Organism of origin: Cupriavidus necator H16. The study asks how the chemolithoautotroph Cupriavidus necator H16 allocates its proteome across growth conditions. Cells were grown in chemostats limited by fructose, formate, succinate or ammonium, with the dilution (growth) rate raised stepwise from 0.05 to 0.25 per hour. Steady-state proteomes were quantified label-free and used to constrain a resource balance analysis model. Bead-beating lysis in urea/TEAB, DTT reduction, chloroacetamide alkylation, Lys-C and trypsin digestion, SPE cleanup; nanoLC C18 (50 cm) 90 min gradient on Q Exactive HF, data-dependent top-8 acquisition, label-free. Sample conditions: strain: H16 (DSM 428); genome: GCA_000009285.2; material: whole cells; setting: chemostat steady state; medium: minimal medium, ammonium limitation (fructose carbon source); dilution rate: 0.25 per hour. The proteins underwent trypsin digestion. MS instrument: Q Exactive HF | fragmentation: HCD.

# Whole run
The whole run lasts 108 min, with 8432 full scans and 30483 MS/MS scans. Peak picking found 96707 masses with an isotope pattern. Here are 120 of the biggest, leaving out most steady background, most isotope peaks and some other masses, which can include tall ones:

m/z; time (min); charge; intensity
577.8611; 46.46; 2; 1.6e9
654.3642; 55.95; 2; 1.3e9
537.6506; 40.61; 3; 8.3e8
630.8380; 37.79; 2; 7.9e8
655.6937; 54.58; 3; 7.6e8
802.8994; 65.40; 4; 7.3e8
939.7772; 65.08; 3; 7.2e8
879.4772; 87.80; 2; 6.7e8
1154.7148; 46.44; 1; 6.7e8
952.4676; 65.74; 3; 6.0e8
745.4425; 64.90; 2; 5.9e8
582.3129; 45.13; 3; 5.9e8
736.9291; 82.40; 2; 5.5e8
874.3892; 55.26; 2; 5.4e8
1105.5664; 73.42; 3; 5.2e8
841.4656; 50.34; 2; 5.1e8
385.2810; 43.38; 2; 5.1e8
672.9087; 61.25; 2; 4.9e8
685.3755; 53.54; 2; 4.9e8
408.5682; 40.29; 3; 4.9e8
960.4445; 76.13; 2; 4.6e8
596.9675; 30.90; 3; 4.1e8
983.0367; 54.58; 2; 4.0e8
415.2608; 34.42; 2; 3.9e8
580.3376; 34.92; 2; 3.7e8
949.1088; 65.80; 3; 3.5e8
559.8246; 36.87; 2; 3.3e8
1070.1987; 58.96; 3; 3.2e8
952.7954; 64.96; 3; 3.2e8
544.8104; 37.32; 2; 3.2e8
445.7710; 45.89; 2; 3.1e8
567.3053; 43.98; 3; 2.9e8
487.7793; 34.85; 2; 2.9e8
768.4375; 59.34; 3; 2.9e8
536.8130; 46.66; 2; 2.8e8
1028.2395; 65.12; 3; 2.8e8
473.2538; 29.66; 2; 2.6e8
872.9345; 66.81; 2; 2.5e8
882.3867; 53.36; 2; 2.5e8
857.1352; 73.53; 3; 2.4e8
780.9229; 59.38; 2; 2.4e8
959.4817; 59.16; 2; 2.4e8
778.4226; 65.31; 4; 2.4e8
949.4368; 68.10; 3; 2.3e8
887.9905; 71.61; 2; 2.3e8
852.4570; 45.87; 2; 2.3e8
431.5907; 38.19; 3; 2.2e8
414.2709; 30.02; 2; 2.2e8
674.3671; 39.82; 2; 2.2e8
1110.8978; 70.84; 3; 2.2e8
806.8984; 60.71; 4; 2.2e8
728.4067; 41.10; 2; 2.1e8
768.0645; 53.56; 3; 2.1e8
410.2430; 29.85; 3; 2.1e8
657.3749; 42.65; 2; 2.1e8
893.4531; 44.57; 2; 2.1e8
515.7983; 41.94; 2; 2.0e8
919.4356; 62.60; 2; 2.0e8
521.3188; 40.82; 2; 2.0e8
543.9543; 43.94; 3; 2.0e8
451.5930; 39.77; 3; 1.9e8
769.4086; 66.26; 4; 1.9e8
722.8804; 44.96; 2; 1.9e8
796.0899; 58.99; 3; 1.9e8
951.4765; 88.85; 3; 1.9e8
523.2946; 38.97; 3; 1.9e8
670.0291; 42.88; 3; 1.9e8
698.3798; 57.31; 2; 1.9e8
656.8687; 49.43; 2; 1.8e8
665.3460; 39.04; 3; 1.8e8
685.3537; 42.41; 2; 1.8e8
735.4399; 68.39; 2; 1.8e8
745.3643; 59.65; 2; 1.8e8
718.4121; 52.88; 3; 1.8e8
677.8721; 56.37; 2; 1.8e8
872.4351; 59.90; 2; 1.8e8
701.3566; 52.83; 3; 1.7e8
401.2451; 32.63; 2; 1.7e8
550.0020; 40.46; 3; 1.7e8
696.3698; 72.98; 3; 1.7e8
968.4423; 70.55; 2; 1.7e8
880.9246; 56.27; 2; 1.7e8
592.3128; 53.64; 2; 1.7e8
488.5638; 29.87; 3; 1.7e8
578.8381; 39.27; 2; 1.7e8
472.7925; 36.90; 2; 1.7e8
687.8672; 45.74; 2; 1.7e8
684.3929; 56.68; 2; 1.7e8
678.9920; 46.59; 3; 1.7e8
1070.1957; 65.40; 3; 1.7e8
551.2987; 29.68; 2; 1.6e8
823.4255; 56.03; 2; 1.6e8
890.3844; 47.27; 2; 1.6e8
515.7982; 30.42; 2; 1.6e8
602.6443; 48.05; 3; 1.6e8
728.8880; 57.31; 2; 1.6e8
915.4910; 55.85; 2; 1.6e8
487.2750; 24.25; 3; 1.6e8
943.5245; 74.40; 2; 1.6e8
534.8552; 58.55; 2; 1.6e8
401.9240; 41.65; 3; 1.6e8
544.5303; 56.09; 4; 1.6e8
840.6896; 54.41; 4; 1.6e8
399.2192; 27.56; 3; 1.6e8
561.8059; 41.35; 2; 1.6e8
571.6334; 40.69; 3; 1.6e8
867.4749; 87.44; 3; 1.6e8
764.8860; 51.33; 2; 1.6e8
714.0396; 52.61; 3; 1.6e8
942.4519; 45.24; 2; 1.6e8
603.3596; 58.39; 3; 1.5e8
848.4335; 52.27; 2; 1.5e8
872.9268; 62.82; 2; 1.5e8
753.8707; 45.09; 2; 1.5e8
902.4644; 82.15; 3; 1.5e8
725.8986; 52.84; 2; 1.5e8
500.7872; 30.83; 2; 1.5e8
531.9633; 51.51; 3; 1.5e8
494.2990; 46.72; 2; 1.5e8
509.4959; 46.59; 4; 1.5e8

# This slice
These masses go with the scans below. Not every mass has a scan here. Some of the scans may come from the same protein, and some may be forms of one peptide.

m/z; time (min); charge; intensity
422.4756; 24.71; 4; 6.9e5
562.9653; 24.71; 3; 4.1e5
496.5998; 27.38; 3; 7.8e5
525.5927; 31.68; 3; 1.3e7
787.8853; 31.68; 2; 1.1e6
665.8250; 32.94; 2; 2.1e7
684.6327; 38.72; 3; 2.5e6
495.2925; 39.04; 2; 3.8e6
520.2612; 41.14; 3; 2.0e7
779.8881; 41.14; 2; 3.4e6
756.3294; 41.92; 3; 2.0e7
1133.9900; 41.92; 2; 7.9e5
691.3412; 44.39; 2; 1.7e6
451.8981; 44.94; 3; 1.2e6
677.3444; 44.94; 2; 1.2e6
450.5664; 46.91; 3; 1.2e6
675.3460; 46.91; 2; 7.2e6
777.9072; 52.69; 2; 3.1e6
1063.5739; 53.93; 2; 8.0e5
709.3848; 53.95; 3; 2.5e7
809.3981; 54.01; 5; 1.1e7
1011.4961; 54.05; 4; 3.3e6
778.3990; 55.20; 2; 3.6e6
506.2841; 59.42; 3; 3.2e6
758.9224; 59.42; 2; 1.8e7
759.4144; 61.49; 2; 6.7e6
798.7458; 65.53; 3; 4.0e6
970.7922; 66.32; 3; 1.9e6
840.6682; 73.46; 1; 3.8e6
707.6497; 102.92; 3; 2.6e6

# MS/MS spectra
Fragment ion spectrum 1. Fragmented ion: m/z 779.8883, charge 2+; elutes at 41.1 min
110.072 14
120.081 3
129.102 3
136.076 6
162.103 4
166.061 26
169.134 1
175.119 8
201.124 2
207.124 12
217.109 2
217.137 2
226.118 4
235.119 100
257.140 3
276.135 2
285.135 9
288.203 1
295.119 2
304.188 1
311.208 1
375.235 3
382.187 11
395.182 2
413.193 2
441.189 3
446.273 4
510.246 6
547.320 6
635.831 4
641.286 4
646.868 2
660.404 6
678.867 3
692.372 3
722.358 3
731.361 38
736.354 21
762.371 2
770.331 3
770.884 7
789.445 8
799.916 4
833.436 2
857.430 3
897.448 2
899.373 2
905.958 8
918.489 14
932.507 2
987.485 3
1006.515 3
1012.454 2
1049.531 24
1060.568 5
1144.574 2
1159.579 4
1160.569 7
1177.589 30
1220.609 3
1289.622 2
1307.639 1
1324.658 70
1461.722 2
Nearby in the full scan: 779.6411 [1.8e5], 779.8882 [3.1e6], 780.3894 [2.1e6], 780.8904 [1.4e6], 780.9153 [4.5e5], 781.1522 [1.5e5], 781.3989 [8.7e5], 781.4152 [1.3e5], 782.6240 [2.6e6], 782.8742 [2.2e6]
Peak annotations: y1 (175.119) | y2 (288.203) | y3 (375.235) | y4 (446.273) | y5 (547.320) | y6 (660.404) | y7 (789.445) | y8 (918.489) | y9 (1049.531) | y10 (1177.589) | y11 (1324.658) | y12 (1461.722) | y12++ (731.361) | b2 (235.119) | b3 (382.187) | b4 (510.246) | b5 (641.286) | b6 (770.331) | b7 (899.373) | b8 (1012.454) | y10-H2O (1159.579) | y10-NH3 (1160.569) | y11-NH3 (1307.639) | y12-H2O++ (722.358) | b2-H2O (217.109) | b7-H2O++ (441.189) | a2 (207.124) | prec-H2O++ (770.884) | int(SI) (201.124) | int(HF-CO) (257.140) | int(FQ) (276.135) | int(HF) (285.135) | int(HFQ) (413.193) | imm(H) (110.072) | imm(F) (120.081)
Candidates, best first:
  PHFQMEELTASIR, probability 0.99

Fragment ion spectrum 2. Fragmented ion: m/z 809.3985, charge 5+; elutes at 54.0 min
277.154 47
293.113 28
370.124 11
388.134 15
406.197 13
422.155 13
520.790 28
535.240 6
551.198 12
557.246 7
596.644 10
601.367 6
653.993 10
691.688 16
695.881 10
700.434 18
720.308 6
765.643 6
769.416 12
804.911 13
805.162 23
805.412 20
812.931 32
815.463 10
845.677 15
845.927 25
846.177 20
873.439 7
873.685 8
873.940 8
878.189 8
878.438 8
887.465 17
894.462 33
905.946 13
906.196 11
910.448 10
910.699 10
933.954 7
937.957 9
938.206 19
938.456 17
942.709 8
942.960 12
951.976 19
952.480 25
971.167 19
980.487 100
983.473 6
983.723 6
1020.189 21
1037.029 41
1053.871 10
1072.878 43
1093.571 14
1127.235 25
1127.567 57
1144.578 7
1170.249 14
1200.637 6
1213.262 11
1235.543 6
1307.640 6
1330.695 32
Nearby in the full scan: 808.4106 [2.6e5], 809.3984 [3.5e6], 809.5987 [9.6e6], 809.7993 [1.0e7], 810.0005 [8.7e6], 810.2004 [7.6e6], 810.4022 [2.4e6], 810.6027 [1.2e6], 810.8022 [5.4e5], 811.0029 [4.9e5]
Peak annotations: y5 (601.367) | y6 (700.434) | y7 (815.463) | y9++ (520.790) | y12++ (695.881) | y13++ (769.416) | y14++ (812.931) | y15++ (894.462) | y15+++ (596.644) | y16++ (951.976) | y17++ (980.487) | y17+++ (653.993) | y18++ (1037.029) | y18+++ (691.688) | y19++ (1093.571) | y21++ (1200.637) | y23++ (1330.695) | y23+++ (887.465) | y26+++ (971.167) | y27+++ (1020.189) | y28+++ (1053.871) | y29+++ (1072.878) | y30+++ (1127.235) | y31+++ (1170.249) | y32+++ (1213.262) | b2 (277.154) | b3 (406.197) | b4 (535.240) | int(YE) (293.113) | int(EEE-H2O) (370.124) | int(EEE) (388.134) | int(YEE) (422.155) | int(YEEE) (551.198) | y16++ isotope (952.480) | y30+++ isotope (1127.567)
Candidates, best first:
  IYEEEYGTFGGHPYTLLIGDYSFGRHPQDVALLER, probability 0.99

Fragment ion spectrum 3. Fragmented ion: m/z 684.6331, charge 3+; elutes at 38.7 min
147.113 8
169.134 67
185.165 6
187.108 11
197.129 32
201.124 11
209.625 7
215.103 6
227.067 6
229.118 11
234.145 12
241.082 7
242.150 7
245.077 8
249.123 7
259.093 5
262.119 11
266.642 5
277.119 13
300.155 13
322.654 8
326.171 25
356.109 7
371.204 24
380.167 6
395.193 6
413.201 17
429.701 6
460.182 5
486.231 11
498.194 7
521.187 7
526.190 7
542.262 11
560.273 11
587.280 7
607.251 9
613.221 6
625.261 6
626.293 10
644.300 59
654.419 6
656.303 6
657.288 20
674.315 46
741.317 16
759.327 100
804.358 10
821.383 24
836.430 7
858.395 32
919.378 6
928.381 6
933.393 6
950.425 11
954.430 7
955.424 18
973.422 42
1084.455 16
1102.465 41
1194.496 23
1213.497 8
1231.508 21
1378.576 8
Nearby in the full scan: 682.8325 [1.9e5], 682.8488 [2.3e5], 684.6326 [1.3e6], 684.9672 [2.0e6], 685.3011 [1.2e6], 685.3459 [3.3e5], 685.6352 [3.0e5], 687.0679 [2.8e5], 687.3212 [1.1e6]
Peak annotations: y1 (147.113) | y2 (234.145) | y3 (371.204) | y4 (486.231) | y5 (587.280) | y6 (644.300) | y6++ (322.654) | y7 (759.327) | y7++ (380.167) | y8 (858.395) | y8++ (429.701) | y9 (973.422) | y10 (1102.465) | y11 (1231.508) | y12 (1378.576) | y16++ (928.381) | b2 (197.129) | b3 (326.171) | b4 (413.201) | b5 (560.273) | b6 (674.315) | b7 (821.383) | b8 (950.425) | b10 (1194.496) | y6-H2O (626.293) | y7-H2O (741.317) | y10-H2O (1084.455) | y11-H2O (1213.497) | y11-H2O++ (607.251) | y16-H2O++ (919.378) | b4-H2O (395.193) | b5-H2O (542.262) | b6-H2O (656.303) | b6-NH3 (657.288) | b7-NH3 (804.358) | b8-NH3 (933.393) | a2 (169.134) | int(DV-CO) (187.108) | int(VE-CO) (201.124) | int(DV) (215.103) | int(ED-H2O) (227.067) | int(VE) (229.118) | int(EE-H2O) (241.082) | int(ED) (245.077) | int(FE-CO) (249.123) | int(EE) (259.093) | int(FN) (262.119) | int(FE) (277.119) | int(FEED) (521.187)
Candidates, best first:
  PVESFNFEEDVDGTDHSK, probability 0.99

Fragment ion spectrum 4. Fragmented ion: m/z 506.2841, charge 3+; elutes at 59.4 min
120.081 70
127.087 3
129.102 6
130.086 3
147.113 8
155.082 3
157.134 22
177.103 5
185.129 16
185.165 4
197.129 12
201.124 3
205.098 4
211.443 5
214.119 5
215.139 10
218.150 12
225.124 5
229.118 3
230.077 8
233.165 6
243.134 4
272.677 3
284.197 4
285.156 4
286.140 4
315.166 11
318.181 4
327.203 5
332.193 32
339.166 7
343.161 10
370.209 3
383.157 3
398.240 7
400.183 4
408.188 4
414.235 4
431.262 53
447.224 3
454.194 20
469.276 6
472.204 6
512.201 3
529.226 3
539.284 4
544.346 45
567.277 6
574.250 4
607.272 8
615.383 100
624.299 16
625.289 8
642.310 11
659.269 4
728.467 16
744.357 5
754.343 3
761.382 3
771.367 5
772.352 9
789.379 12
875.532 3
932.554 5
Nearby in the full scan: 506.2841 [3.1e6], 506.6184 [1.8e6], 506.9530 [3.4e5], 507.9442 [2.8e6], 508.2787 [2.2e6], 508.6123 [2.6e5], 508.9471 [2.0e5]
Peak annotations: y1 (147.113) | y2 (218.150) | y3 (332.193) | y4 (431.262) | y5 (544.346) | y5++ (272.677) | y6 (615.383) | y7 (728.467) | y8 (875.532) | y9 (932.554) | b2 (243.134) | b4 (472.204) | b6 (642.310) | b7 (789.379) | y1-H2O (129.102) | y1-NH3 (130.086) | y2-NH3 (201.124) | y3-NH3 (315.166) | y4-NH3 (414.235) | b2-H2O (225.124) | b3-H2O (339.166) | b4-H2O (454.194) | b5-H2O (567.277) | b6-H2O (624.299) | b6-NH3 (625.289) | b7-H2O (771.367) | b7-NH3 (772.352) | a2 (215.139) | a7 (761.382) | int(IA-CO) (157.134) | int(GF-CO) (177.103) | int(IA) (185.129) | int(GF) (205.098) | int(VN) (214.119) | int(DL) (229.118) | int(ND) (230.077) | int(AIV) (284.197) | int(VNA) (285.156) | int(DLG) (286.140) | int(LGF) (318.181) | int(IVN) (327.203) | int(LND) (343.161) | int(AIVN) (398.240) | int(NDLG) (400.183) | imm(F) (120.081)
Candidates, best first:
  ELNDLGFIAIVNAK, probability 0.99

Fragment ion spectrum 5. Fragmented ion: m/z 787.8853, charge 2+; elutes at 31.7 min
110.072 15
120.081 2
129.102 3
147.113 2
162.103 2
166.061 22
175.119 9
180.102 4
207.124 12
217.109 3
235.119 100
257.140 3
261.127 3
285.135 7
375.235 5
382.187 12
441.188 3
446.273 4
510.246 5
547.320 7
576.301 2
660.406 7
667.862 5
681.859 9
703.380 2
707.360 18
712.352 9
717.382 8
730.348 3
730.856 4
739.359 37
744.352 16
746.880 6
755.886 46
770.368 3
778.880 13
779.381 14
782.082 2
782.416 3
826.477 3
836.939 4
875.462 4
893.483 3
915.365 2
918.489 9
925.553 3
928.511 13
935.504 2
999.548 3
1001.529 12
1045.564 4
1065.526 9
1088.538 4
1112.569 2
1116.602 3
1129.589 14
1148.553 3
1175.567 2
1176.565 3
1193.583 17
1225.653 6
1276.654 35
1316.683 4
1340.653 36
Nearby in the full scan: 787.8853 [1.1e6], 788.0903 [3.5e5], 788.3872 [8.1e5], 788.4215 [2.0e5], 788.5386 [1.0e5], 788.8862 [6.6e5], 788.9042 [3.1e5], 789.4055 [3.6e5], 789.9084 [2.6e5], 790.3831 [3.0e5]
Against scan 1, this peptide measures about 15.99 Da heavier. Shared peaks include scan 1's b3, b4, y1, y3, y4, y5, y6 and y8. Shifted by that mass, divided by the ion's charge: that scan's b7 to 915.365, y9 to 1065.526, y10 to 1193.583, y11 to 1340.653, y12++ to 739.359.
Peak annotations: y1 (175.119) | y3 (375.235) | y4 (446.273) | y5 (547.320) | y6 (660.406) | y8 (918.489) | y9 (1065.526) | y10 (1193.583) | y11 (1340.653) | y12++ (739.359) | b2 (235.119) | b3 (382.187) | b4 (510.246) | b7 (915.365) | y9-CH4SO (1001.529) | y10-CH4SO (1129.589) | y10-H2O (1175.567) | y10-NH3 (1176.565) | y11-CH4SO (1276.654) | y12-CH4SO++ (707.360) | y12-H2O++ (730.348) | b2-H2O (217.109) | a2 (207.124) | prec-CH4SO++ (755.886) | prec-H2O++ (778.880) | int(HF-CO) (257.140) | int(HF) (285.135) | imm(H) (110.072) | imm(F) (120.081) | y12-H2O++ isotope (730.856) | prec-H2O++ isotope (779.381)
Candidates, best first:
  PHFQM[Oxidation]EELTASIR, probability 0.99

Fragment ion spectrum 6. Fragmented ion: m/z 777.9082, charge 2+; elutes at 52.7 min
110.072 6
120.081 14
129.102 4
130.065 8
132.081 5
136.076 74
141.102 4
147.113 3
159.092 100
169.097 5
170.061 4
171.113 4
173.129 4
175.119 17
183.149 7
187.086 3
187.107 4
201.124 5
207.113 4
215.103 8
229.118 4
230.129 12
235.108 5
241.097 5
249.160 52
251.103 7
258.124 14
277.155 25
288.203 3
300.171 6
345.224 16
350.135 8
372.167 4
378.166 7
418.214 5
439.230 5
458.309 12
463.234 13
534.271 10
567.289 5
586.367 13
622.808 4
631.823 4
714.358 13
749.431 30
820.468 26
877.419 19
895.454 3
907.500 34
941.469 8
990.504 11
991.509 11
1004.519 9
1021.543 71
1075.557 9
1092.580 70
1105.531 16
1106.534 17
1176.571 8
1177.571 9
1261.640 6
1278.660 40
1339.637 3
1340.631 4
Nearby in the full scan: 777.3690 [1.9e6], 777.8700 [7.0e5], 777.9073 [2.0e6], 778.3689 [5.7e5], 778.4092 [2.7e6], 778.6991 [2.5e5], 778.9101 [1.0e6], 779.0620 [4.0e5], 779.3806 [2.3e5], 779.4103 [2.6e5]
Peak annotations: y1 (175.119) | y2 (288.203) | y3 (345.224) | y4 (458.309) | y5 (586.367) | y6 (749.431) | y7 (820.468) | y8 (907.500) | y9 (1021.543) | y10 (1092.580) | y11 (1278.660) | b2 (277.155) | b3 (463.234) | b4 (534.271) | y9-NH3 (1004.519) | y10-NH3 (1075.557) | y11-NH3 (1261.640) | a2 (249.160) | int(LG) (171.113) | int(AY-CO) (207.113) | int(WA-CO) (230.129) | int(AY) (235.108) | int(WA) (258.124) | int(LW) (300.171) | int(WAN) (372.167) | imm(Y) (136.076) | imm(W) (159.092)
Candidates, best first:
  YLWANSAYQLGLR, probability 0.99
Another precursor seems to contribute: VDYADLYFQYTR (2+, m/z 777.37): b2 (215.103) | b3 (378.166) | y3 (439.230) | y4 (567.289) | y5 (714.358) | y6 (877.419) | y7 (990.504) | y8 (1105.531) | y9 (1176.571) | y10 (1339.637)

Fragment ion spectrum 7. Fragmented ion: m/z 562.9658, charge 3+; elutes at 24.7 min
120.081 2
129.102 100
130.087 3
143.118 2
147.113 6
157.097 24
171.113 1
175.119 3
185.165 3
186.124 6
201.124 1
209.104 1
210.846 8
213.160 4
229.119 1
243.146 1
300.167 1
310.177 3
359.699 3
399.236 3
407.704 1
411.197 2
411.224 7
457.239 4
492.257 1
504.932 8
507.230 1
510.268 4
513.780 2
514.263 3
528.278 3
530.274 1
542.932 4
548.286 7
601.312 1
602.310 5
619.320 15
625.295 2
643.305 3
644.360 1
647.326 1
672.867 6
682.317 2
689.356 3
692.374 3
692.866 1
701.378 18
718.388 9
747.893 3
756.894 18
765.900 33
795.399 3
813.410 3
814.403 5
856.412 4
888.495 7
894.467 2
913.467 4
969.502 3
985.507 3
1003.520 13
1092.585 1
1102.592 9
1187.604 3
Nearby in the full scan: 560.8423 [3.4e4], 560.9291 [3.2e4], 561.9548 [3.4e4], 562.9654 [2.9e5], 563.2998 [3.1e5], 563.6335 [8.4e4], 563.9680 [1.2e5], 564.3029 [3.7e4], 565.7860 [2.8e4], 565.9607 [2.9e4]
Peak annotations: y1 (147.113) | y2 (310.177) | y3 (411.224) | y4 (548.286) | y5 (619.320) | y6 (718.388) | y6++ (359.699) | y8 (888.495) | y9 (1003.520) | y10 (1102.592) | y12++ (644.360) | y13++ (672.867) | y14++ (701.378) | y15++ (765.900) | b2 (157.097) | b10 (856.412) | b11 (969.502) | b15++ (689.356) | y1-NH3 (130.087) | y4-H2O (530.274) | y5-H2O (601.312) | y9-H2O (985.507) | y14-H2O++ (692.374) | y14-NH3++ (692.866) | y15-H2O++ (756.894) | a2 (129.102) | int(GL-CO) (143.118) | int(GL) (171.113) | int(LV-CO) (185.165) | int(GK) (186.124) | int(VE-CO) (201.124) | int(AH) (209.104) | int(LV) (213.160) | int(VE) (229.119) | int(GGK) (243.146) | int(GGGK) (300.167)
Candidates, best first:
  GVEGGGKVDGLVAHTYK, probability 0.99

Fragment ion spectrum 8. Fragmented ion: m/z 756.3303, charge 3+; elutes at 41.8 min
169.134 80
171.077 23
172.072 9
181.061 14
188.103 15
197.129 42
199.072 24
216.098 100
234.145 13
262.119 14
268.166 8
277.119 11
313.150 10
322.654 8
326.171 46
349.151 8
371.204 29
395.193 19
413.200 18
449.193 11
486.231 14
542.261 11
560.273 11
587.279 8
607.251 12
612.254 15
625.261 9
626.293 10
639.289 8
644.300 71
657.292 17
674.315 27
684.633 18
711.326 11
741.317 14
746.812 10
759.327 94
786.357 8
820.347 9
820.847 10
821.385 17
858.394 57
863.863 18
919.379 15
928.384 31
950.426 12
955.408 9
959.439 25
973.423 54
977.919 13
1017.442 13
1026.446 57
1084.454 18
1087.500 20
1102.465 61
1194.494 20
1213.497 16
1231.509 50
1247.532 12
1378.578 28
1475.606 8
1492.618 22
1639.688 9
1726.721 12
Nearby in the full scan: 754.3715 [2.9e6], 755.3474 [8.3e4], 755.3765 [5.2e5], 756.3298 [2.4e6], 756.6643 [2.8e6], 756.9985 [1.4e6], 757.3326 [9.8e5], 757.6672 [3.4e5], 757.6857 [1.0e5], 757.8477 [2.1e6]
Relative to scan 3, this peptide measures about 215.09 Da heavier. Shared peaks include scan 3's y6++, y7, y8, y9, y10, y11, y12 and y16++.
Peak annotations: y2 (234.145) | y3 (371.204) | y4 (486.231) | y5 (587.279) | y6 (644.300) | y6++ (322.654) | y7 (759.327) | y8 (858.394) | y9 (973.423) | y10 (1102.465) | y11 (1231.509) | y12 (1378.578) | y13 (1492.618) | y13++ (746.812) | y14 (1639.688) | y14++ (820.347) | y15 (1726.721) | y15++ (863.863) | y16++ (928.384) | y17++ (977.919) | y18++ (1026.446) | y18+++ (684.633) | b2 (216.098) | b3 (313.150) | y6-H2O (626.293) | y7-H2O (741.317) | y9-H2O (955.408) | y10-H2O (1084.454) | y11-H2O (1213.497) | y11-H2O++ (607.251) | y16-H2O++ (919.379) | b2-NH3 (199.072) | b4-NH3 (395.193) | a2 (188.103) | int(PV-CO) (169.134) | int(PV) (197.129) | int(FN) (262.119) | int(FE) (277.119) | int(PVE) (326.171) | int(SFN) (349.151) | int(PVES) (413.200) | int(PVESF) (560.273) | int(PVESFN) (674.315) | y14++ isotope (820.847)
Candidates, best first:
  TNPVESFNFEEDVDGTDHSK, probability 0.99

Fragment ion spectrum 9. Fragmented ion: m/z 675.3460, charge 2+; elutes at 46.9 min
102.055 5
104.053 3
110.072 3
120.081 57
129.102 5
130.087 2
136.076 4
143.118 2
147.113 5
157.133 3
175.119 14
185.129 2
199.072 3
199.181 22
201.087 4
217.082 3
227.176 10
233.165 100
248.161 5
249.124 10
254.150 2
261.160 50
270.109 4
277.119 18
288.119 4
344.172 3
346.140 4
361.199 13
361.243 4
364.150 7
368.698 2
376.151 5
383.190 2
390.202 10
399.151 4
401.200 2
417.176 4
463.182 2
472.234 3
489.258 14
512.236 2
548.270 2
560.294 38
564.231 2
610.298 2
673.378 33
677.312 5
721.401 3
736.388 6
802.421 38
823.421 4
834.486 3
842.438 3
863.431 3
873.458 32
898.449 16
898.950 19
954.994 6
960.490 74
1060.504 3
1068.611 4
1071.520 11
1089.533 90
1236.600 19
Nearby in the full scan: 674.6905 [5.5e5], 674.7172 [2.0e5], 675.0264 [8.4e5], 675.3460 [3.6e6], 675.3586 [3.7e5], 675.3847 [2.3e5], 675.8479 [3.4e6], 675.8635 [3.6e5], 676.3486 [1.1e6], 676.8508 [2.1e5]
Peak annotations: y1 (175.119) | y2 (361.199) | y3 (489.258) | y4 (560.294) | y5 (673.378) | y6 (802.421) | y7 (873.458) | y8 (960.490) | y9 (1089.533) | y10 (1236.600) | b2 (261.160) | b3 (390.202) | b5 (548.270) | b6 (677.312) | y2-NH3 (344.172) | y3-NH3 (472.234) | y9-H2O (1071.520) | a2 (233.165) | int(LA-CO) (157.133) | int(LA) (185.129) | int(ES-H2O) (199.072) | int(AE) (201.087) | int(ES) (217.082) | int(FE-CO) (249.124) | int(ESA-H2O) (270.109) | int(FE) (277.119) | int(ESA) (288.119) | int(FES-H2O) (346.140) | int(FES) (364.150) | imm(E) (102.055) | imm(F) (120.081)
Candidates, best first:
  IFESAELAQWR, probability 0.99
Another precursor seems to contribute: ILAGDRVTLEMSPYDLTK (3+, m/z 674.69): y1 (147.113) | b2 (227.176) | y2 (248.161) | y3 (361.243) | y6 (736.388) | y7 (823.421) | b10 (1068.611)

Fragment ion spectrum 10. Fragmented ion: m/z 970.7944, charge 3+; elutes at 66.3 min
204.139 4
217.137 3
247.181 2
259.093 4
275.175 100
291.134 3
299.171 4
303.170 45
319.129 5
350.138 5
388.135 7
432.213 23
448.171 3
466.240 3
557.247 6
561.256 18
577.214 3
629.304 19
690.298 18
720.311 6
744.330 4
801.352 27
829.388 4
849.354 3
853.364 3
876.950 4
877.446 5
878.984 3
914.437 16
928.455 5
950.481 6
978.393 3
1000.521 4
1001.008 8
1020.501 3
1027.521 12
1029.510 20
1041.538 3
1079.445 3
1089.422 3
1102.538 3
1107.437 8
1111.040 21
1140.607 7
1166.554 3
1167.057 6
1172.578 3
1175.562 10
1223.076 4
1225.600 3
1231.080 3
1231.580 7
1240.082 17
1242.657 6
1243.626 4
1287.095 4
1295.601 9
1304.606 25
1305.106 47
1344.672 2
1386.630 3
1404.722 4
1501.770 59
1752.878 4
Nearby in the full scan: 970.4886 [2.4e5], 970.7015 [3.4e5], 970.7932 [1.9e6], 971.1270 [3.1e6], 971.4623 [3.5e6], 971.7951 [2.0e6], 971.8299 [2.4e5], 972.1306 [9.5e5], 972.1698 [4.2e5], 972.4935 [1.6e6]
Peak annotations: y4 (466.240) | y5 (629.304) | y6 (744.330) | y7 (801.352) | y8 (914.437) | y9 (1027.521) | y10 (1140.607) | y12 (1404.722) | y13 (1501.770) | y16 (1752.878) | y17++ (950.481) | y19++ (1029.510) | y20++ (1111.040) | y21++ (1175.562) | y22++ (1240.082) | y23++ (1304.606) | b2 (303.170) | b3 (432.213) | b4 (561.256) | b5 (690.298) | b6 (853.364) | b21++ (1223.076) | y19-H2O++ (1020.501) | y21-H2O++ (1166.554) | y21-NH3++ (1167.057) | y22-H2O++ (1231.080) | y22-NH3++ (1231.580) | y23-H2O++ (1295.601) | a2 (275.175) | int(EE) (259.093) | int(EYG) (350.138) | int(EEE) (388.135) | y23++ isotope (1305.106)
Candidates, best first:
  [Delta:H(2)C(2)]-IYEEEYGTFGGHPYTLLIGDYSFGR, probability 0.85

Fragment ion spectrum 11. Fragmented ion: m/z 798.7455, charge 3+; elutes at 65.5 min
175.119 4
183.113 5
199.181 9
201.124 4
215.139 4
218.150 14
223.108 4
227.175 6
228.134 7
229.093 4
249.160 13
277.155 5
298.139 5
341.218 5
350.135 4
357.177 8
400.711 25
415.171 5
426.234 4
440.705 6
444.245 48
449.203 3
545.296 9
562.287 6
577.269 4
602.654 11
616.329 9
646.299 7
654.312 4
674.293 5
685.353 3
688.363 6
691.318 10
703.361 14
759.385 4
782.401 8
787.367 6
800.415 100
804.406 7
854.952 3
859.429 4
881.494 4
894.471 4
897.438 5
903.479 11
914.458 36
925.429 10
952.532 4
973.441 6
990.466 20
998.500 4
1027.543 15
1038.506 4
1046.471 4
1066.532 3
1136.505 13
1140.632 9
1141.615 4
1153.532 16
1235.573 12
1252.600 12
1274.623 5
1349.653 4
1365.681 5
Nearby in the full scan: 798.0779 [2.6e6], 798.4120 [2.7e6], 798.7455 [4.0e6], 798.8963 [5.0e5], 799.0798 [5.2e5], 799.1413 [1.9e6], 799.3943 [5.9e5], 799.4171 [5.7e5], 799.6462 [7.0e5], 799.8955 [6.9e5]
Peak annotations: y2 (218.150) | y4 (444.245) | y5 (545.296) | y6 (616.329) | y7 (703.361) | y8 (800.415) | y8++ (400.711) | y9 (914.458) | y10 (1027.543) | y11 (1140.632) | b2 (277.155) | b5 (691.318) | b6 (804.406) | b8 (990.466) | b9 (1153.532) | b10 (1252.600) | b11 (1365.681) | y2-NH3 (201.124) | y4-H2O (426.234) | y7-H2O (685.353) | y8-H2O (782.401) | y9-NH3 (897.438) | b5-NH3 (674.293) | b8-NH3 (973.441) | b9-NH3 (1136.505) | b10-NH3 (1235.573) | a2 (249.160) | int(LL-CO) (199.181) | int(LL) (227.175) | int(LN) (228.134) | int(NN) (229.093) | int(PEA) (298.139) | int(LLN) (341.218) | int(ADY) (350.135) | int(PSAT) (357.177) | int(NNW) (415.171) | int(ADYV) (449.203)
Candidates, best first:
  YLNNWIADYVLLNPSATPEAK isolated at M+2, probability 0.50
  YLNNWIADYVLINPSATPEAK isolated at M+2, probability 0.50
The I/L forms fit the peaks equally well.

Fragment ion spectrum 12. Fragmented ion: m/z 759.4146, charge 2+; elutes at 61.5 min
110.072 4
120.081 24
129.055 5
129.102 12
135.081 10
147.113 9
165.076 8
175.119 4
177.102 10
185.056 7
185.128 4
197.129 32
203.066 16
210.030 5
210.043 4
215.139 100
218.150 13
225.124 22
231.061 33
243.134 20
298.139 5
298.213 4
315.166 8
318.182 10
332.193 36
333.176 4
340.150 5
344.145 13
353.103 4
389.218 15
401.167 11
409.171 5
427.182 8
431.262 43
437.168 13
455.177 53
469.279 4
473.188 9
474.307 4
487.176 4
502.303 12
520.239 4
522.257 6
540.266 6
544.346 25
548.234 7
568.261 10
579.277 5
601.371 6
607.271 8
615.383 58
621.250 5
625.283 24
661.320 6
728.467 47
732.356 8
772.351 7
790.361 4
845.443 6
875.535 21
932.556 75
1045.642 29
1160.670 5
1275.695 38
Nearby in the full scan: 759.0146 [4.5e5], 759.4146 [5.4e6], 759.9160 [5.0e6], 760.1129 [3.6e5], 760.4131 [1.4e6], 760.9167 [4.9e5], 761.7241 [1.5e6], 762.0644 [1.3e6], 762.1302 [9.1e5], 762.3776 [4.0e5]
Against scan 4, this peptide measures about 0.98 Da heavier. The peaks in common include scan 4's y2, y3, y4, y5, y6, y7, y8 and y9. Moved by the same mass: scan 4's b4 to 473.188, b7 to 790.361.
Peak annotations: y1 (147.113) | y2 (218.150) | y3 (332.193) | y4 (431.262) | y5 (544.346) | y6 (615.383) | y7 (728.467) | y8 (875.535) | y9 (932.556) | y10 (1045.642) | y11 (1160.670) | y12 (1275.695) | b2 (243.134) | b4 (473.188) | b7 (790.361) | y1-H2O (129.102) | y3-NH3 (315.166) | b2-H2O (225.124) | b3-H2O (340.150) | b4-H2O (455.177) | b5-H2O (568.261) | b6-H2O (625.283) | b7-H2O (772.351) | a2 (215.139) | int(IA) (185.128) | int(N[Deamidated]D-CO) (203.066) | int(N[Deamidated]D) (231.061) | int(IAI) (298.213) | int(LGF) (318.182) | int(LN[Deamidated]D) (344.145) | int(GFIA) (389.218) | int(N[Deamidated]DLG) (401.167) | imm(F) (120.081)
Candidates, best first:
  ELN[Deamidated]DLGFIAIVNAK, probability 0.99

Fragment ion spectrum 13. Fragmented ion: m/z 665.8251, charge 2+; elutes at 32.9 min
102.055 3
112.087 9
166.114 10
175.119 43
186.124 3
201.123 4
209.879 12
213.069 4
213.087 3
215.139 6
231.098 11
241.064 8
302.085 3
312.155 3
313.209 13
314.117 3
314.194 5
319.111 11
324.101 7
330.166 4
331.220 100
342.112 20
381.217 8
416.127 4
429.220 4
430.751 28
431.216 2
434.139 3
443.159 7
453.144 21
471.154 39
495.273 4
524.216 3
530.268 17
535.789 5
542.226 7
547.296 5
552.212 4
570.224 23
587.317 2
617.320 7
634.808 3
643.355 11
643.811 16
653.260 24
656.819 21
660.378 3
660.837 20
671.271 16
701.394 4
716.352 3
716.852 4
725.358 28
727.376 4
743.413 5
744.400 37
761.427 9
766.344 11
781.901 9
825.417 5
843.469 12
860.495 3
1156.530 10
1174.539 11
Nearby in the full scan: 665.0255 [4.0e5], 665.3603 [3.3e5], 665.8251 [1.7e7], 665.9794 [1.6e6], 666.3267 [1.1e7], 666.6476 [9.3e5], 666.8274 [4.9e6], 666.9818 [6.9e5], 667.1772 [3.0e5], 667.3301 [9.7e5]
Peak annotations: y1 (175.119) | y2 (331.220) | y4 (547.296) | y5 (660.378) | y6 (761.427) | y6++ (381.217) | y7 (860.495) | y7++ (430.751) | y8++ (495.273) | b2 (241.064) | b3 (342.112) | b4 (471.154) | b5 (570.224) | b6 (671.271) | b10 (1156.530) | y2-H2O (313.209) | y2-NH3 (314.194) | y3-NH3 (429.220) | y4-NH3 (530.268) | y5-NH3 (643.355) | y6-H2O (743.413) | y6-NH3 (744.400) | y7-NH3 (843.469) | b3-H2O (324.101) | b4-H2O (453.144) | b5-H2O (552.212) | b6-H2O (653.260) | b7-H2O (766.344) | a2 (213.069) | a3 (314.117) | a4 (443.159) | a5 (542.226) | prec-H2O++ (656.819) | int(VT) (201.123) | int(TE-H2O) (213.087) | int(TI) (215.139) | int(TE) (231.098) | int(TEV-H2O) (312.155) | int(TEV) (330.166) | int(TEVT) (431.216) | imm(E) (102.055) | imm(R-NH3) (112.087)
Candidates, best first:
  C[Pyro-carbamidomethyl]PTEVTITDRR, probability 0.75

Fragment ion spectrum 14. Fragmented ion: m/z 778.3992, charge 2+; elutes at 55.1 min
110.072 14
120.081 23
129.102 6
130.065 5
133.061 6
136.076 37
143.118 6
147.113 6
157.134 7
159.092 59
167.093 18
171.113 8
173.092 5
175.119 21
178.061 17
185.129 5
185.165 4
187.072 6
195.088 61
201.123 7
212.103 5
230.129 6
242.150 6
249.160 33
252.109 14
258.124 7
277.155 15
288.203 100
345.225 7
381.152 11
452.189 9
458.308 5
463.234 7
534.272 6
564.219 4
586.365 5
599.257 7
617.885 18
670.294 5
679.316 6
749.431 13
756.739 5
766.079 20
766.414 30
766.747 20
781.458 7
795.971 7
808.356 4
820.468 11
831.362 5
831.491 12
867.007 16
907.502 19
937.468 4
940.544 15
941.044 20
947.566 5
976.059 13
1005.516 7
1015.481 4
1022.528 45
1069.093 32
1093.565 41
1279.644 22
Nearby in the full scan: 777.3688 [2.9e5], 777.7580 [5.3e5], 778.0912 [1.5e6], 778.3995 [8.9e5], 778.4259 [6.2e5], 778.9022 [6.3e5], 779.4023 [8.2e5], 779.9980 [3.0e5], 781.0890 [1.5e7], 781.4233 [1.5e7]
Against scan 6, the neutral mass is about 0.98 Da heavier. The peaks in common include scan 6's y1, y2, y3, y4, y5, y6, y7 and y8. Moved by the same mass: that scan's y9 to 1022.528, y10 to 1093.565, y11 to 1279.644.
Peak annotations: y1 (175.119) | y2 (288.203) | y3 (345.225) | y4 (458.308) | y5 (586.365) | y6 (749.431) | y7 (820.468) | y8 (907.502) | y9 (1022.528) | y10 (1093.565) | y11 (1279.644) | b2 (277.155) | b3 (463.234) | b4 (534.272) | a2 (249.160) | int(LG-CO) (143.118) | int(LG) (171.113) | int(AN[Deamidated]) (187.072) | int(WA-CO) (230.129) | int(QL) (242.150) | int(WA) (258.124) | imm(Y) (136.076) | imm(W) (159.092)
Candidates, best first:
  YLWAN[Deamidated]SAYQLGLR, probability 0.99

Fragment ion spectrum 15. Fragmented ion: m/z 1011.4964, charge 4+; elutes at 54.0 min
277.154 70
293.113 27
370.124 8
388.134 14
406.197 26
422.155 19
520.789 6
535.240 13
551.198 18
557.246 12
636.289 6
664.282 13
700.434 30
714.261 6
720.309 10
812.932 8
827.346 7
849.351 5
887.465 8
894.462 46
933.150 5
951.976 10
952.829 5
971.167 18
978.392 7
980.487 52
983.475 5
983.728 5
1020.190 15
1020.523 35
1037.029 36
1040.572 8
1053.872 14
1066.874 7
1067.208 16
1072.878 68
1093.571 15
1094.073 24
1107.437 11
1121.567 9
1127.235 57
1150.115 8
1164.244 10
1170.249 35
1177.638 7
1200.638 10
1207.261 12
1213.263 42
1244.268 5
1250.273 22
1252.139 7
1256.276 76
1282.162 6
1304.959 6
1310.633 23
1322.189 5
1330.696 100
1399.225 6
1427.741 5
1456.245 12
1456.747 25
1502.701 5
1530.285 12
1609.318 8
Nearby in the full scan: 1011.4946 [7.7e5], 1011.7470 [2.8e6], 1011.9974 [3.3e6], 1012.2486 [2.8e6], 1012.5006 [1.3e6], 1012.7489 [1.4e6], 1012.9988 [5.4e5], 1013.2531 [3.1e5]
The same neutral mass as scan 2, at another charge and at about the same time. The peaks in common include that scan's y23+++, y26+++, y27+++, y28+++, y29+++, y30+++, y31+++ and y32+++.
Peak annotations: y6 (700.434) | y9 (1040.572) | y9++ (520.789) | y10 (1177.638) | y14++ (812.932) | y15++ (894.462) | y16++ (951.976) | y17++ (980.487) | y18++ (1037.029) | y19++ (1093.571) | y20++ (1150.115) | y21++ (1200.638) | y22++ (1282.162) | y23++ (1330.696) | y23+++ (887.465) | y24++ (1399.225) | y24+++ (933.150) | y25++ (1427.741) | y26++ (1456.245) | y26+++ (971.167) | y27+++ (1020.190) | y28+++ (1053.872) | y29+++ (1072.878) | y30+++ (1127.235) | y31+++ (1170.249) | y32+++ (1213.263) | y33+++ (1256.276) | y34+++ (1310.633) | b2 (277.154) | b3 (406.197) | b4 (535.240) | b5 (664.282) | b6 (827.346) | y23-NH3++ (1322.189) | a5 (636.289) | int(YE) (293.113) | int(EEE-H2O) (370.124) | int(EEE) (388.134) | int(YEE) (422.155) | int(YEEE) (551.198) | y27+++ isotope (1020.523) | y19++ isotope (1094.073) | y26++ isotope (1456.747)
Candidates, best first:
  IYEEEYGTFGGHPYTLLIGDYSFGRHPQDVALLER, probability 0.99

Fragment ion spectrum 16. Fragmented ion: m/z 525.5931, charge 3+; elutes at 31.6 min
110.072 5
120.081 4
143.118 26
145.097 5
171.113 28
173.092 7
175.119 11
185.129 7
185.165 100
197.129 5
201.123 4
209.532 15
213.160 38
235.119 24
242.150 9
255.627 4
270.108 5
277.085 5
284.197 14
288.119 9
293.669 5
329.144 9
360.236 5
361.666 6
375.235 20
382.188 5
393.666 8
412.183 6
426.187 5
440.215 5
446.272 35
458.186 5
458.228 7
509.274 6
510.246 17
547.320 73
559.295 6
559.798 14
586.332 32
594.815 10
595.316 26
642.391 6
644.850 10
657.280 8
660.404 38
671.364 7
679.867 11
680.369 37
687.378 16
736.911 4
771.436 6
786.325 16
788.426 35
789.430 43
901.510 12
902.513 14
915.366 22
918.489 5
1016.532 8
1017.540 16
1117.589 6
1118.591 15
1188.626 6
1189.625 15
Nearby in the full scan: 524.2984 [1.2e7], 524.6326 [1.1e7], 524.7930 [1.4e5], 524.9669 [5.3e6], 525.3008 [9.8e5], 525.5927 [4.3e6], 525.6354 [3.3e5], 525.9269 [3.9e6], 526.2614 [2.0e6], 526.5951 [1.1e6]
Same neutral mass as scan 5, at another charge and at about the same time. Shared peaks include scan 5's b4, b7, y1, y3, y4, y5, y6 and y8.
Peak annotations: y1 (175.119) | y3 (375.235) | y4 (446.272) | y5 (547.320) | y6 (660.404) | y8 (918.489) | b2 (235.119) | b3 (382.188) | b4 (510.246) | b4++ (255.627) | b5 (657.280) | b5++ (329.144) | b6 (786.325) | b6++ (393.666) | b7 (915.366) | b7++ (458.186) | y6-H2O (642.391) | y7-H2O (771.436) | imm(H) (110.072) | imm(F) (120.081)
Candidates, best first:
  PHFQM[Oxidation]EELTASIR, probability 0.99

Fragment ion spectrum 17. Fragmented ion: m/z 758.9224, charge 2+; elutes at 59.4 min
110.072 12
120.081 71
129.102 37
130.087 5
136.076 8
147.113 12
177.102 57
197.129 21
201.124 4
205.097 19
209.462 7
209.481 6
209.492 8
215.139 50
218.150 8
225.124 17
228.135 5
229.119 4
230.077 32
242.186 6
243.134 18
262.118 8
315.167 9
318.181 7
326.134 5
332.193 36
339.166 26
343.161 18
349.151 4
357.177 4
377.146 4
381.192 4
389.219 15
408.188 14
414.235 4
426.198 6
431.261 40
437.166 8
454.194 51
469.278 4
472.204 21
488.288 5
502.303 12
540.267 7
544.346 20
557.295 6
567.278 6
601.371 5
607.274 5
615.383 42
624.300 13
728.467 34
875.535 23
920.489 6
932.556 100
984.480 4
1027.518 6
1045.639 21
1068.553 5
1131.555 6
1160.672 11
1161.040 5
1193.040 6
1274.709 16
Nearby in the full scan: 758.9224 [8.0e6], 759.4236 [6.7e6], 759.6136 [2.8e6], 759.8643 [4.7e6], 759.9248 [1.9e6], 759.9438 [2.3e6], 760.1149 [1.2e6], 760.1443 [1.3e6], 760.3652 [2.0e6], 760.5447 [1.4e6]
Same neutral mass as scan 4, at another charge and at about the same time. Shared peaks include scan 4's y2, y3, y4, y5, y6, y7, y8 and y9.
Peak annotations: y1 (147.113) | y2 (218.150) | y3 (332.193) | y4 (431.261) | y5 (544.346) | y6 (615.383) | y7 (728.467) | y8 (875.535) | y9 (932.556) | y10 (1045.639) | y11 (1160.672) | y12 (1274.709) | b2 (243.134) | b3 (357.177) | b4 (472.204) | y1-H2O (129.102) | y1-NH3 (130.087) | y2-NH3 (201.124) | y3-NH3 (315.167) | y4-NH3 (414.235) | b2-H2O (225.124) | b3-H2O (339.166) | b4-H2O (454.194) | b5-H2O (567.278) | b6-H2O (624.300) | a2 (215.139) | int(GF-CO) (177.102) | int(GF) (205.097) | int(LN) (228.135) | int(DL) (229.119) | int(ND) (230.077) | int(LGF) (318.181) | int(LND) (343.161) | int(GFIA) (389.219) | imm(F) (120.081)
Candidates, best first:
  ELNDLGFIAIVNAK, probability 0.99

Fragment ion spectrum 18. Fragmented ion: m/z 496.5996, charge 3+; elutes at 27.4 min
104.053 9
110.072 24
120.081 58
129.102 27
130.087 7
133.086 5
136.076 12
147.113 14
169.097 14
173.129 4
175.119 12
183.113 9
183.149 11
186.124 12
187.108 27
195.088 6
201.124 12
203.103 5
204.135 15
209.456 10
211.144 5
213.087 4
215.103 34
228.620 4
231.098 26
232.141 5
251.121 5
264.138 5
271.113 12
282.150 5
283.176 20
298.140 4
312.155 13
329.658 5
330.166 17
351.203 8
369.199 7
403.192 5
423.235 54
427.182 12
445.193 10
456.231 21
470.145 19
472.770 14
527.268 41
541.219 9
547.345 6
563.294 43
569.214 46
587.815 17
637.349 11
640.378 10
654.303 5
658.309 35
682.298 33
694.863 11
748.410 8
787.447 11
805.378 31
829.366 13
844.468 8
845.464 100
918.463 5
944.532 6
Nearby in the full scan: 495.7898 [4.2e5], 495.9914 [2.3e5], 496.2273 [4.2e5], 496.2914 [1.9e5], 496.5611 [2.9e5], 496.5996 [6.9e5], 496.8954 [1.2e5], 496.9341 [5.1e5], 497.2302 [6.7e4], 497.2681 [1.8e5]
Peak annotations: y1 (175.119) | y5 (563.294) | y5++ (282.150) | y7 (748.410) | y8 (845.464) | y8++ (423.235) | y9 (944.532) | y9++ (472.770) | y11++ (587.815) | y12++ (637.349) | y13++ (694.863) | b2 (215.103) | a2 (187.108) | int(PGK) (283.176) | int(VTE-H2O) (312.155) | int(VTE) (330.166) | int(DVTE) (445.193) | imm(Y) (136.076)
Candidates, best first:
  VDVTEVPGKPGAYR, probability 0.99
Another precursor seems to contribute: HGC[Carbamidomethyl]DVIFMASHGR (3+, m/z 496.23): b2 (195.088) | y2 (232.141) | y3 (369.199) | y4 (456.231) | b4 (470.145) | y5 (527.268) | b5 (569.214) | y6 (658.309) | b6 (682.298) | y7 (805.378) | b7 (829.366) | y8 (918.463)

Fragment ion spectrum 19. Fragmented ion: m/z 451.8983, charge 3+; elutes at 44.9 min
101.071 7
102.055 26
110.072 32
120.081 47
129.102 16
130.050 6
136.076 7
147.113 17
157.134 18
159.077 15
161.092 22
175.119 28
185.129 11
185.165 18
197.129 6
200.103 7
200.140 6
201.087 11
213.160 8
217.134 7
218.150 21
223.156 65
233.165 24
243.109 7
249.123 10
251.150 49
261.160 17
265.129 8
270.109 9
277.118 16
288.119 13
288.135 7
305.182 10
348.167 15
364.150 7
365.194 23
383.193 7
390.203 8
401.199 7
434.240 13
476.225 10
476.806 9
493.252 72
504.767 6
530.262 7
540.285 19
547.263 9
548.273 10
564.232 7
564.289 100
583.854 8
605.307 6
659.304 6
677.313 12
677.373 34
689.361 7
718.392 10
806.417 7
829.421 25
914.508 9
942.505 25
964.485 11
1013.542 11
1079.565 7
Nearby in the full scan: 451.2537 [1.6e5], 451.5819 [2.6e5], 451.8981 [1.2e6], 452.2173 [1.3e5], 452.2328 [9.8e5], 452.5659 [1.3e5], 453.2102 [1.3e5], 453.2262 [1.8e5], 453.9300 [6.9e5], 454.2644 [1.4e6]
Compared with scan 9, the neutral mass is about 4.00 Da heavier. Recurring here: that scan's b2, b3, b5, b6 and y1. Shifted by that mass: that scan's y2 to 365.194, y3 to 493.252, y4 to 564.289, y5 to 677.373, y6 to 806.417.
Peak annotations: y1 (175.119) | y2 (365.194) | y3 (493.252) | y4 (564.289) | y5 (677.373) | y6 (806.417) | y8 (964.485) | y9++ (547.263) | b2 (261.160) | b3 (390.203) | b5 (548.273) | b6 (677.313) | y2-NH3 (348.167) | y3-NH3 (476.225) | b5-H2O (530.262) | b6-H2O (659.304) | a2 (233.165) | int(LA-CO) (157.134) | int(SA) (159.077) | int(LA) (185.129) | int(AQ) (200.103) | int(AE) (201.087) | int(FE-CO) (249.123) | int(ESA-H2O) (270.109) | int(FE) (277.118) | int(ESA) (288.119) | int(FES) (364.150) | imm(Q) (101.071) | imm(E) (102.055) | imm(F) (120.081)
Candidates, best first:
  IFESAELAQW[Trp->Kynurenin]R, probability 0.90

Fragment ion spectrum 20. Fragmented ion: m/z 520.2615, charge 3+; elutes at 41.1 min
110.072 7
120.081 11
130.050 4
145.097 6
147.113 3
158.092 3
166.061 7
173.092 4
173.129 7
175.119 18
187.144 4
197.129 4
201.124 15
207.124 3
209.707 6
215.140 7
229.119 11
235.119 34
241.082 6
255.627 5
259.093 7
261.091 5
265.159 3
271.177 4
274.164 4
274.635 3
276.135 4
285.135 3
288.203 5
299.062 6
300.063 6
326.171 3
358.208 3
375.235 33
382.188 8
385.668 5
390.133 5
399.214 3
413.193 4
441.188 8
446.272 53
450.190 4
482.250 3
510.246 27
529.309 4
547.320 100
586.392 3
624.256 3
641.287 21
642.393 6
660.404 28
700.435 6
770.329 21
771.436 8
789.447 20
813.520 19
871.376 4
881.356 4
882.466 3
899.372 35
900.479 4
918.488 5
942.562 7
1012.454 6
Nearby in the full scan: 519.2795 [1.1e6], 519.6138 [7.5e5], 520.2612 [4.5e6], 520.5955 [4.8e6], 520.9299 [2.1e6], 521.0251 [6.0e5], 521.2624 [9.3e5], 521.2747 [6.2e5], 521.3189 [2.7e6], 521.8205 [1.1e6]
Same neutral mass as scan 1, at another charge and at about the same time. Recurring here: that scan's y1, y2, y3, y4, y5, y6, y7 and y8.
Peak annotations: y1 (175.119) | y2 (288.203) | y3 (375.235) | y4 (446.272) | y5 (547.320) | y5++ (274.164) | y6 (660.404) | y7 (789.447) | y8 (918.488) | b2 (235.119) | b3 (382.188) | b4 (510.246) | b4++ (255.627) | b5 (641.287) | b6 (770.329) | b6++ (385.668) | b7 (899.372) | b7++ (450.190) | b8 (1012.454) | y1-NH3 (158.092) | y2-NH3 (271.177) | y3-NH3 (358.208) | y5-H2O (529.309) | y5-H2O++ (265.159) | y6-H2O (642.393) | y7-H2O (771.436) | y8-H2O (900.479) | b5-NH3 (624.256) | b7-H2O (881.356) | b7-H2O++ (441.188) | a2 (207.124) | a4 (482.250) | a7 (871.376) | int(TA-CO) (145.097) | int(TA) (173.092) | int(SI-CO) (173.129) | int(LT-CO) (187.144) | int(LT-H2O) (197.129) | int(SI) (201.124) | int(LT) (215.140) | int(EE-H2O) (241.082) | int(EE) (259.093) | int(ME) (261.091) | int(FQ) (276.135) | int(HF) (285.135) | int(MEE) (390.133) | int(HFQ) (413.193) | imm(H) (110.072) | imm(F) (120.081)
Candidates, best first:
  PHFQMEELTASIR, probability 0.99

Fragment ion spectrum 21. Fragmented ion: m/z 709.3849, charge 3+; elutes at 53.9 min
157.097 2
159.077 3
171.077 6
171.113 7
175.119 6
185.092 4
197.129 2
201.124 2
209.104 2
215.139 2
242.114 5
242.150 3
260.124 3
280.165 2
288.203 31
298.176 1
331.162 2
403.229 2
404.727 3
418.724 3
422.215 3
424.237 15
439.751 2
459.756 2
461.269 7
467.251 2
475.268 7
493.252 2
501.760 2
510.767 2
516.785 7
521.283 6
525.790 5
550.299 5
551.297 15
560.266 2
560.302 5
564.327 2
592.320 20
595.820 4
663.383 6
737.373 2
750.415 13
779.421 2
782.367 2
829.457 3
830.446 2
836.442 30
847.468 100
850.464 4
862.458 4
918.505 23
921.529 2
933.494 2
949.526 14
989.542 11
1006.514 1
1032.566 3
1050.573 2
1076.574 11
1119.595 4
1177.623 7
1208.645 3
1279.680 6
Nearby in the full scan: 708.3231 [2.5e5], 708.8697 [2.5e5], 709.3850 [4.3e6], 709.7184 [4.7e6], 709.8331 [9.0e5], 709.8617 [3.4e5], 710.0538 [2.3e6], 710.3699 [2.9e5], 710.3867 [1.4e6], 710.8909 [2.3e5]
Peak annotations: y1 (175.119) | y2 (288.203) | y3 (403.229) | y4 (550.299) | y5 (663.383) | y6 (750.415) | y7 (847.468) | y7++ (424.237) | y8 (918.505) | y8++ (459.756) | y9 (989.542) | y10 (1076.574) | y11 (1177.623) | b2 (171.113) | b3 (242.150) | b6 (521.283) | b7 (592.320) | b9 (836.442) | b9++ (418.724) | b10 (949.526) | b10++ (475.268) | b11 (1050.573) | b11++ (525.790) | b13 (1208.645) | b14 (1279.680) | b18++ (862.458) | y7-H2O (829.457) | y7-NH3 (830.446) | b11-H2O (1032.566) | b11-H2O++ (516.785) | b12-H2O (1119.595) | b12-H2O++ (560.302) | b13-H2O++ (595.820) | a7 (564.327) | a10 (921.529) | int(PS-CO) (157.097) | int(SA) (159.077) | int(PS) (185.092) | int(IT-H2O) (197.129) | int(SL) (201.124) | int(AH) (209.104) | int(IT) (215.139) | int(TSA-H2O) (242.114) | int(TSA) (260.124) | int(PSL-H2O) (280.165) | int(PSL) (298.176) | int(TSAA) (331.162)
Candidates, best first:
  VAAAAHAPFITSAAPSLFDLR, probability 0.99

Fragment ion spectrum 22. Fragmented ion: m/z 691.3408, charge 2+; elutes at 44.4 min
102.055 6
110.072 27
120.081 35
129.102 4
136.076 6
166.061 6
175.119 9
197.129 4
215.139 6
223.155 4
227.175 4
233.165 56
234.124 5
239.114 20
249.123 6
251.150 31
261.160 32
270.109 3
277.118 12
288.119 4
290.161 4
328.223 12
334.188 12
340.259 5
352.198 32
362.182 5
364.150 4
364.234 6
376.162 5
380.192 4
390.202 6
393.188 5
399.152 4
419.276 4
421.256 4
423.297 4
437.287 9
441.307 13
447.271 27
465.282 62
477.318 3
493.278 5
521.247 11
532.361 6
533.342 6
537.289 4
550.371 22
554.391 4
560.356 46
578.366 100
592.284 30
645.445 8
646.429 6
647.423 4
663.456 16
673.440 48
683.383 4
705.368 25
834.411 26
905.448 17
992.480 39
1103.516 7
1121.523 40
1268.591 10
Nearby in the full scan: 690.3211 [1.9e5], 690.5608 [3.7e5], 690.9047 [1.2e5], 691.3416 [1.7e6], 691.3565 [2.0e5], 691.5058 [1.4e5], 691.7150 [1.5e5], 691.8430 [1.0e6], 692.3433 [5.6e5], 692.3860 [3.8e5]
Compared with scan 9, this peptide measures about 31.99 Da heavier. Recurring here: that scan's b2, b3 and y1. Shifted by that mass: scan 9's y2 to 393.188, y3 to 521.247, y4 to 592.284, y5 to 705.368, y6 to 834.411.
Peak annotations: y1 (175.119) | y2 (393.188) | y3 (521.247) | y4 (592.284) | y5 (705.368) | y6 (834.411) | y7 (905.448) | y8 (992.480) | y9 (1121.523) | y10 (1268.591) | b2 (261.160) | b3 (390.202) | y2-NH3 (376.162) | y9-H2O (1103.516) | a2 (233.165) | int(ESA-H2O) (270.109) | int(ESA) (288.119) | int(FES) (364.150) | imm(E) (102.055) | imm(F) (120.081)
Candidates, best first:
  IFESAELAQW[Dioxidation]R, probability 0.90

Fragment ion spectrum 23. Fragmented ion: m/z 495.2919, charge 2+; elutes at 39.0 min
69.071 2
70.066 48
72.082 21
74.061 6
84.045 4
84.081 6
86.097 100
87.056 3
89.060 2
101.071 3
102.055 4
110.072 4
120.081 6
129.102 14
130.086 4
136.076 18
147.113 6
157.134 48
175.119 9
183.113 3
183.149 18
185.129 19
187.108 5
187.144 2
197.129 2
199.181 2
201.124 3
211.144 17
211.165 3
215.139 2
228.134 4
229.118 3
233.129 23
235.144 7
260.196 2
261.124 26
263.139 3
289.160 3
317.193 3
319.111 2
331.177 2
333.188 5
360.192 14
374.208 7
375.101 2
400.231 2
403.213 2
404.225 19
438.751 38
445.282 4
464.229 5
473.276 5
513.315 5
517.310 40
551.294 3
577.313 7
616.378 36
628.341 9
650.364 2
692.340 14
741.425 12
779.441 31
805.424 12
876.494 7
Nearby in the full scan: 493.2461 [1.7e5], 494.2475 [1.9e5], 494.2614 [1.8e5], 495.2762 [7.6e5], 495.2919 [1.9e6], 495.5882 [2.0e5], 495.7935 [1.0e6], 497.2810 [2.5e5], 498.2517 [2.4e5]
Peak annotations: y1 (175.119) | y3 (333.188) | y4 (404.225) | y5 (517.310) | y6 (616.378) | y7 (779.441) | y8 (876.494) | y8++ (438.751) | b2 (211.144) | b3 (374.208) | b4 (473.276) | a2 (183.149) | a4 (445.282) | int(PY-CO) (233.129) | int(YV-CO) (235.144) | int(PY) (261.124) | int(YV) (263.139) | int(PYV) (360.192) | imm(P) (70.066) | imm(V) (72.082) | imm(L/I) (86.097) | imm(Y) (136.076)
Candidates, best first:
  LPYVLAASR, probability 0.99
Another precursor seems to contribute: AIIDIM[Oxidation]AAR (2+, m/z 495.28): b2 (185.129) | y3 (317.193) | y4 (464.229) | y5 (577.313) | y6 (692.340) | y7 (805.424)

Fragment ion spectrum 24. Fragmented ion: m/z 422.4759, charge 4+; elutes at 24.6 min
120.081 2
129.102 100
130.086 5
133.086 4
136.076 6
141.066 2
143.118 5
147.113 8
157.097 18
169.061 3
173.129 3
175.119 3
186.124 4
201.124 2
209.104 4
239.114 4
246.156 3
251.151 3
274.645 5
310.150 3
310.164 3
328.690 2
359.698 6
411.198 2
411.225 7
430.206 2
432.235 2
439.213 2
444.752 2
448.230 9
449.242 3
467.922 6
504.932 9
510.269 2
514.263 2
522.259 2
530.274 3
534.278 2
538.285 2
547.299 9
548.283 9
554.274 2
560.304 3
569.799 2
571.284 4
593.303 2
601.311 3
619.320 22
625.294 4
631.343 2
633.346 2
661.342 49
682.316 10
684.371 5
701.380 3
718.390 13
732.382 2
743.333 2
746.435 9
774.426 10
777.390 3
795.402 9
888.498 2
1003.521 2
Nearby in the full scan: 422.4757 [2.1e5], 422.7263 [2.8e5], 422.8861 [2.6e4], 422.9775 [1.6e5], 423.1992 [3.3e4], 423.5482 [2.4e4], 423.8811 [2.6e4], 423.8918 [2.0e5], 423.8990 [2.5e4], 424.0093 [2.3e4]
Same neutral mass as scan 7, at another charge and at about the same time. Shared peaks include scan 7's y3, y4, y5, y6, y6++, y8, y9 and y14++.
Peak annotations: y1 (147.113) | y3 (411.225) | y4 (548.283) | y4++ (274.645) | y5 (619.320) | y5++ (310.164) | y6 (718.390) | y6++ (359.698) | y8 (888.498) | y8++ (444.752) | y9 (1003.521) | y14++ (701.380) | y14+++ (467.922) | b2 (157.097) | b8 (684.371) | b16+++ (514.263) | y1-NH3 (130.086) | y4-H2O (530.274) | y5-H2O (601.311) | a2 (129.102) | int(GK) (186.124) | int(AH) (209.104) | int(HT) (239.114) | int(AHT) (310.150) | imm(Y) (136.076)
Candidates, best first:
  GVEGGGKVDGLVAHTYK, probability 0.99

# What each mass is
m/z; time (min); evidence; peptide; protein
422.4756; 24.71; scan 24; GVEGGGKVDGLVAHTYK; tssC
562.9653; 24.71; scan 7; GVEGGGKVDGLVAHTYK; tssC
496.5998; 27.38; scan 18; VDVTEVPGKPGAYR; tssC
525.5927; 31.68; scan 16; PHFQM[Oxidation]EELTASIR; tssC
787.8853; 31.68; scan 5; PHFQM[Oxidation]EELTASIR; tssC
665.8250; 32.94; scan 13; C[Pyro-carbamidomethyl]PTEVTITDRR (uncertain); tssC, if the peptide is right
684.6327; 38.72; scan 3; PVESFNFEEDVDGTDHSK; tssC
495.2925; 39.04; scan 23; LPYVLAASR; tssC
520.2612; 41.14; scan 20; PHFQMEELTASIR; tssC
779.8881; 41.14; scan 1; PHFQMEELTASIR; tssC
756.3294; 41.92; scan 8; TNPVESFNFEEDVDGTDHSK; tssC
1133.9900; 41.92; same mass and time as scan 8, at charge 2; TNPVESFNFEEDVDGTDHSK; tssC
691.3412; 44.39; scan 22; IFESAELAQW[Dioxidation]R; tssC
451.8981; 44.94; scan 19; IFESAELAQW[Trp->Kynurenin]R; tssC
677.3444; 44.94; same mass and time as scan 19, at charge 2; IFESAELAQW[Trp->Kynurenin]R; tssC
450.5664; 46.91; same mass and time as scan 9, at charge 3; IFESAELAQWR; tssC
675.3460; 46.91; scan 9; IFESAELAQWR; tssC
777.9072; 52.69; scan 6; YLWANSAYQLGLR; tssC
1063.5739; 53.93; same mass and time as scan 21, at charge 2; VAAAAHAPFITSAAPSLFDLR; tssC
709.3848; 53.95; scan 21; VAAAAHAPFITSAAPSLFDLR; tssC
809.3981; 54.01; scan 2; IYEEEYGTFGGHPYTLLIGDYSFGRHPQDVALLER; tssC
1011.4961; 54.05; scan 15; IYEEEYGTFGGHPYTLLIGDYSFGRHPQDVALLER; tssC
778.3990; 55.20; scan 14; YLWAN[Deamidated]SAYQLGLR; tssC
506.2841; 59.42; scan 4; ELNDLGFIAIVNAK; tssC
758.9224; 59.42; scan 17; ELNDLGFIAIVNAK; tssC
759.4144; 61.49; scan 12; ELN[Deamidated]DLGFIAIVNAK; tssC
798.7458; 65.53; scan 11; YLNNWIADYVLLNPSATPEAK isolated at M+2 (I or L uncertain); tssC
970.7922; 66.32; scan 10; [Delta:H(2)C(2)]-IYEEEYGTFGGHPYTLLIGDYSFGR; tssC
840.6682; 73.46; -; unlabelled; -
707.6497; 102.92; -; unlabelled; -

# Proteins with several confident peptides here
- Scans 1, 2, 3, 4, 5, 6, 7, 8, 9, 10, 11, 12, 14, 15, 16, 17, 18, 19, 20, 21, 22, 23 and 24: 13 peptides of Type VI secretion system contractile sheath large subunit (tssC, Q0JYF9). These scans cover residues 154-188, 192-212, 226-236, 264-296, 312-328, 351-364, 398-406, 431-451, 461-474 and 481-493 of its 503 residues. Scan 13 may belong here too.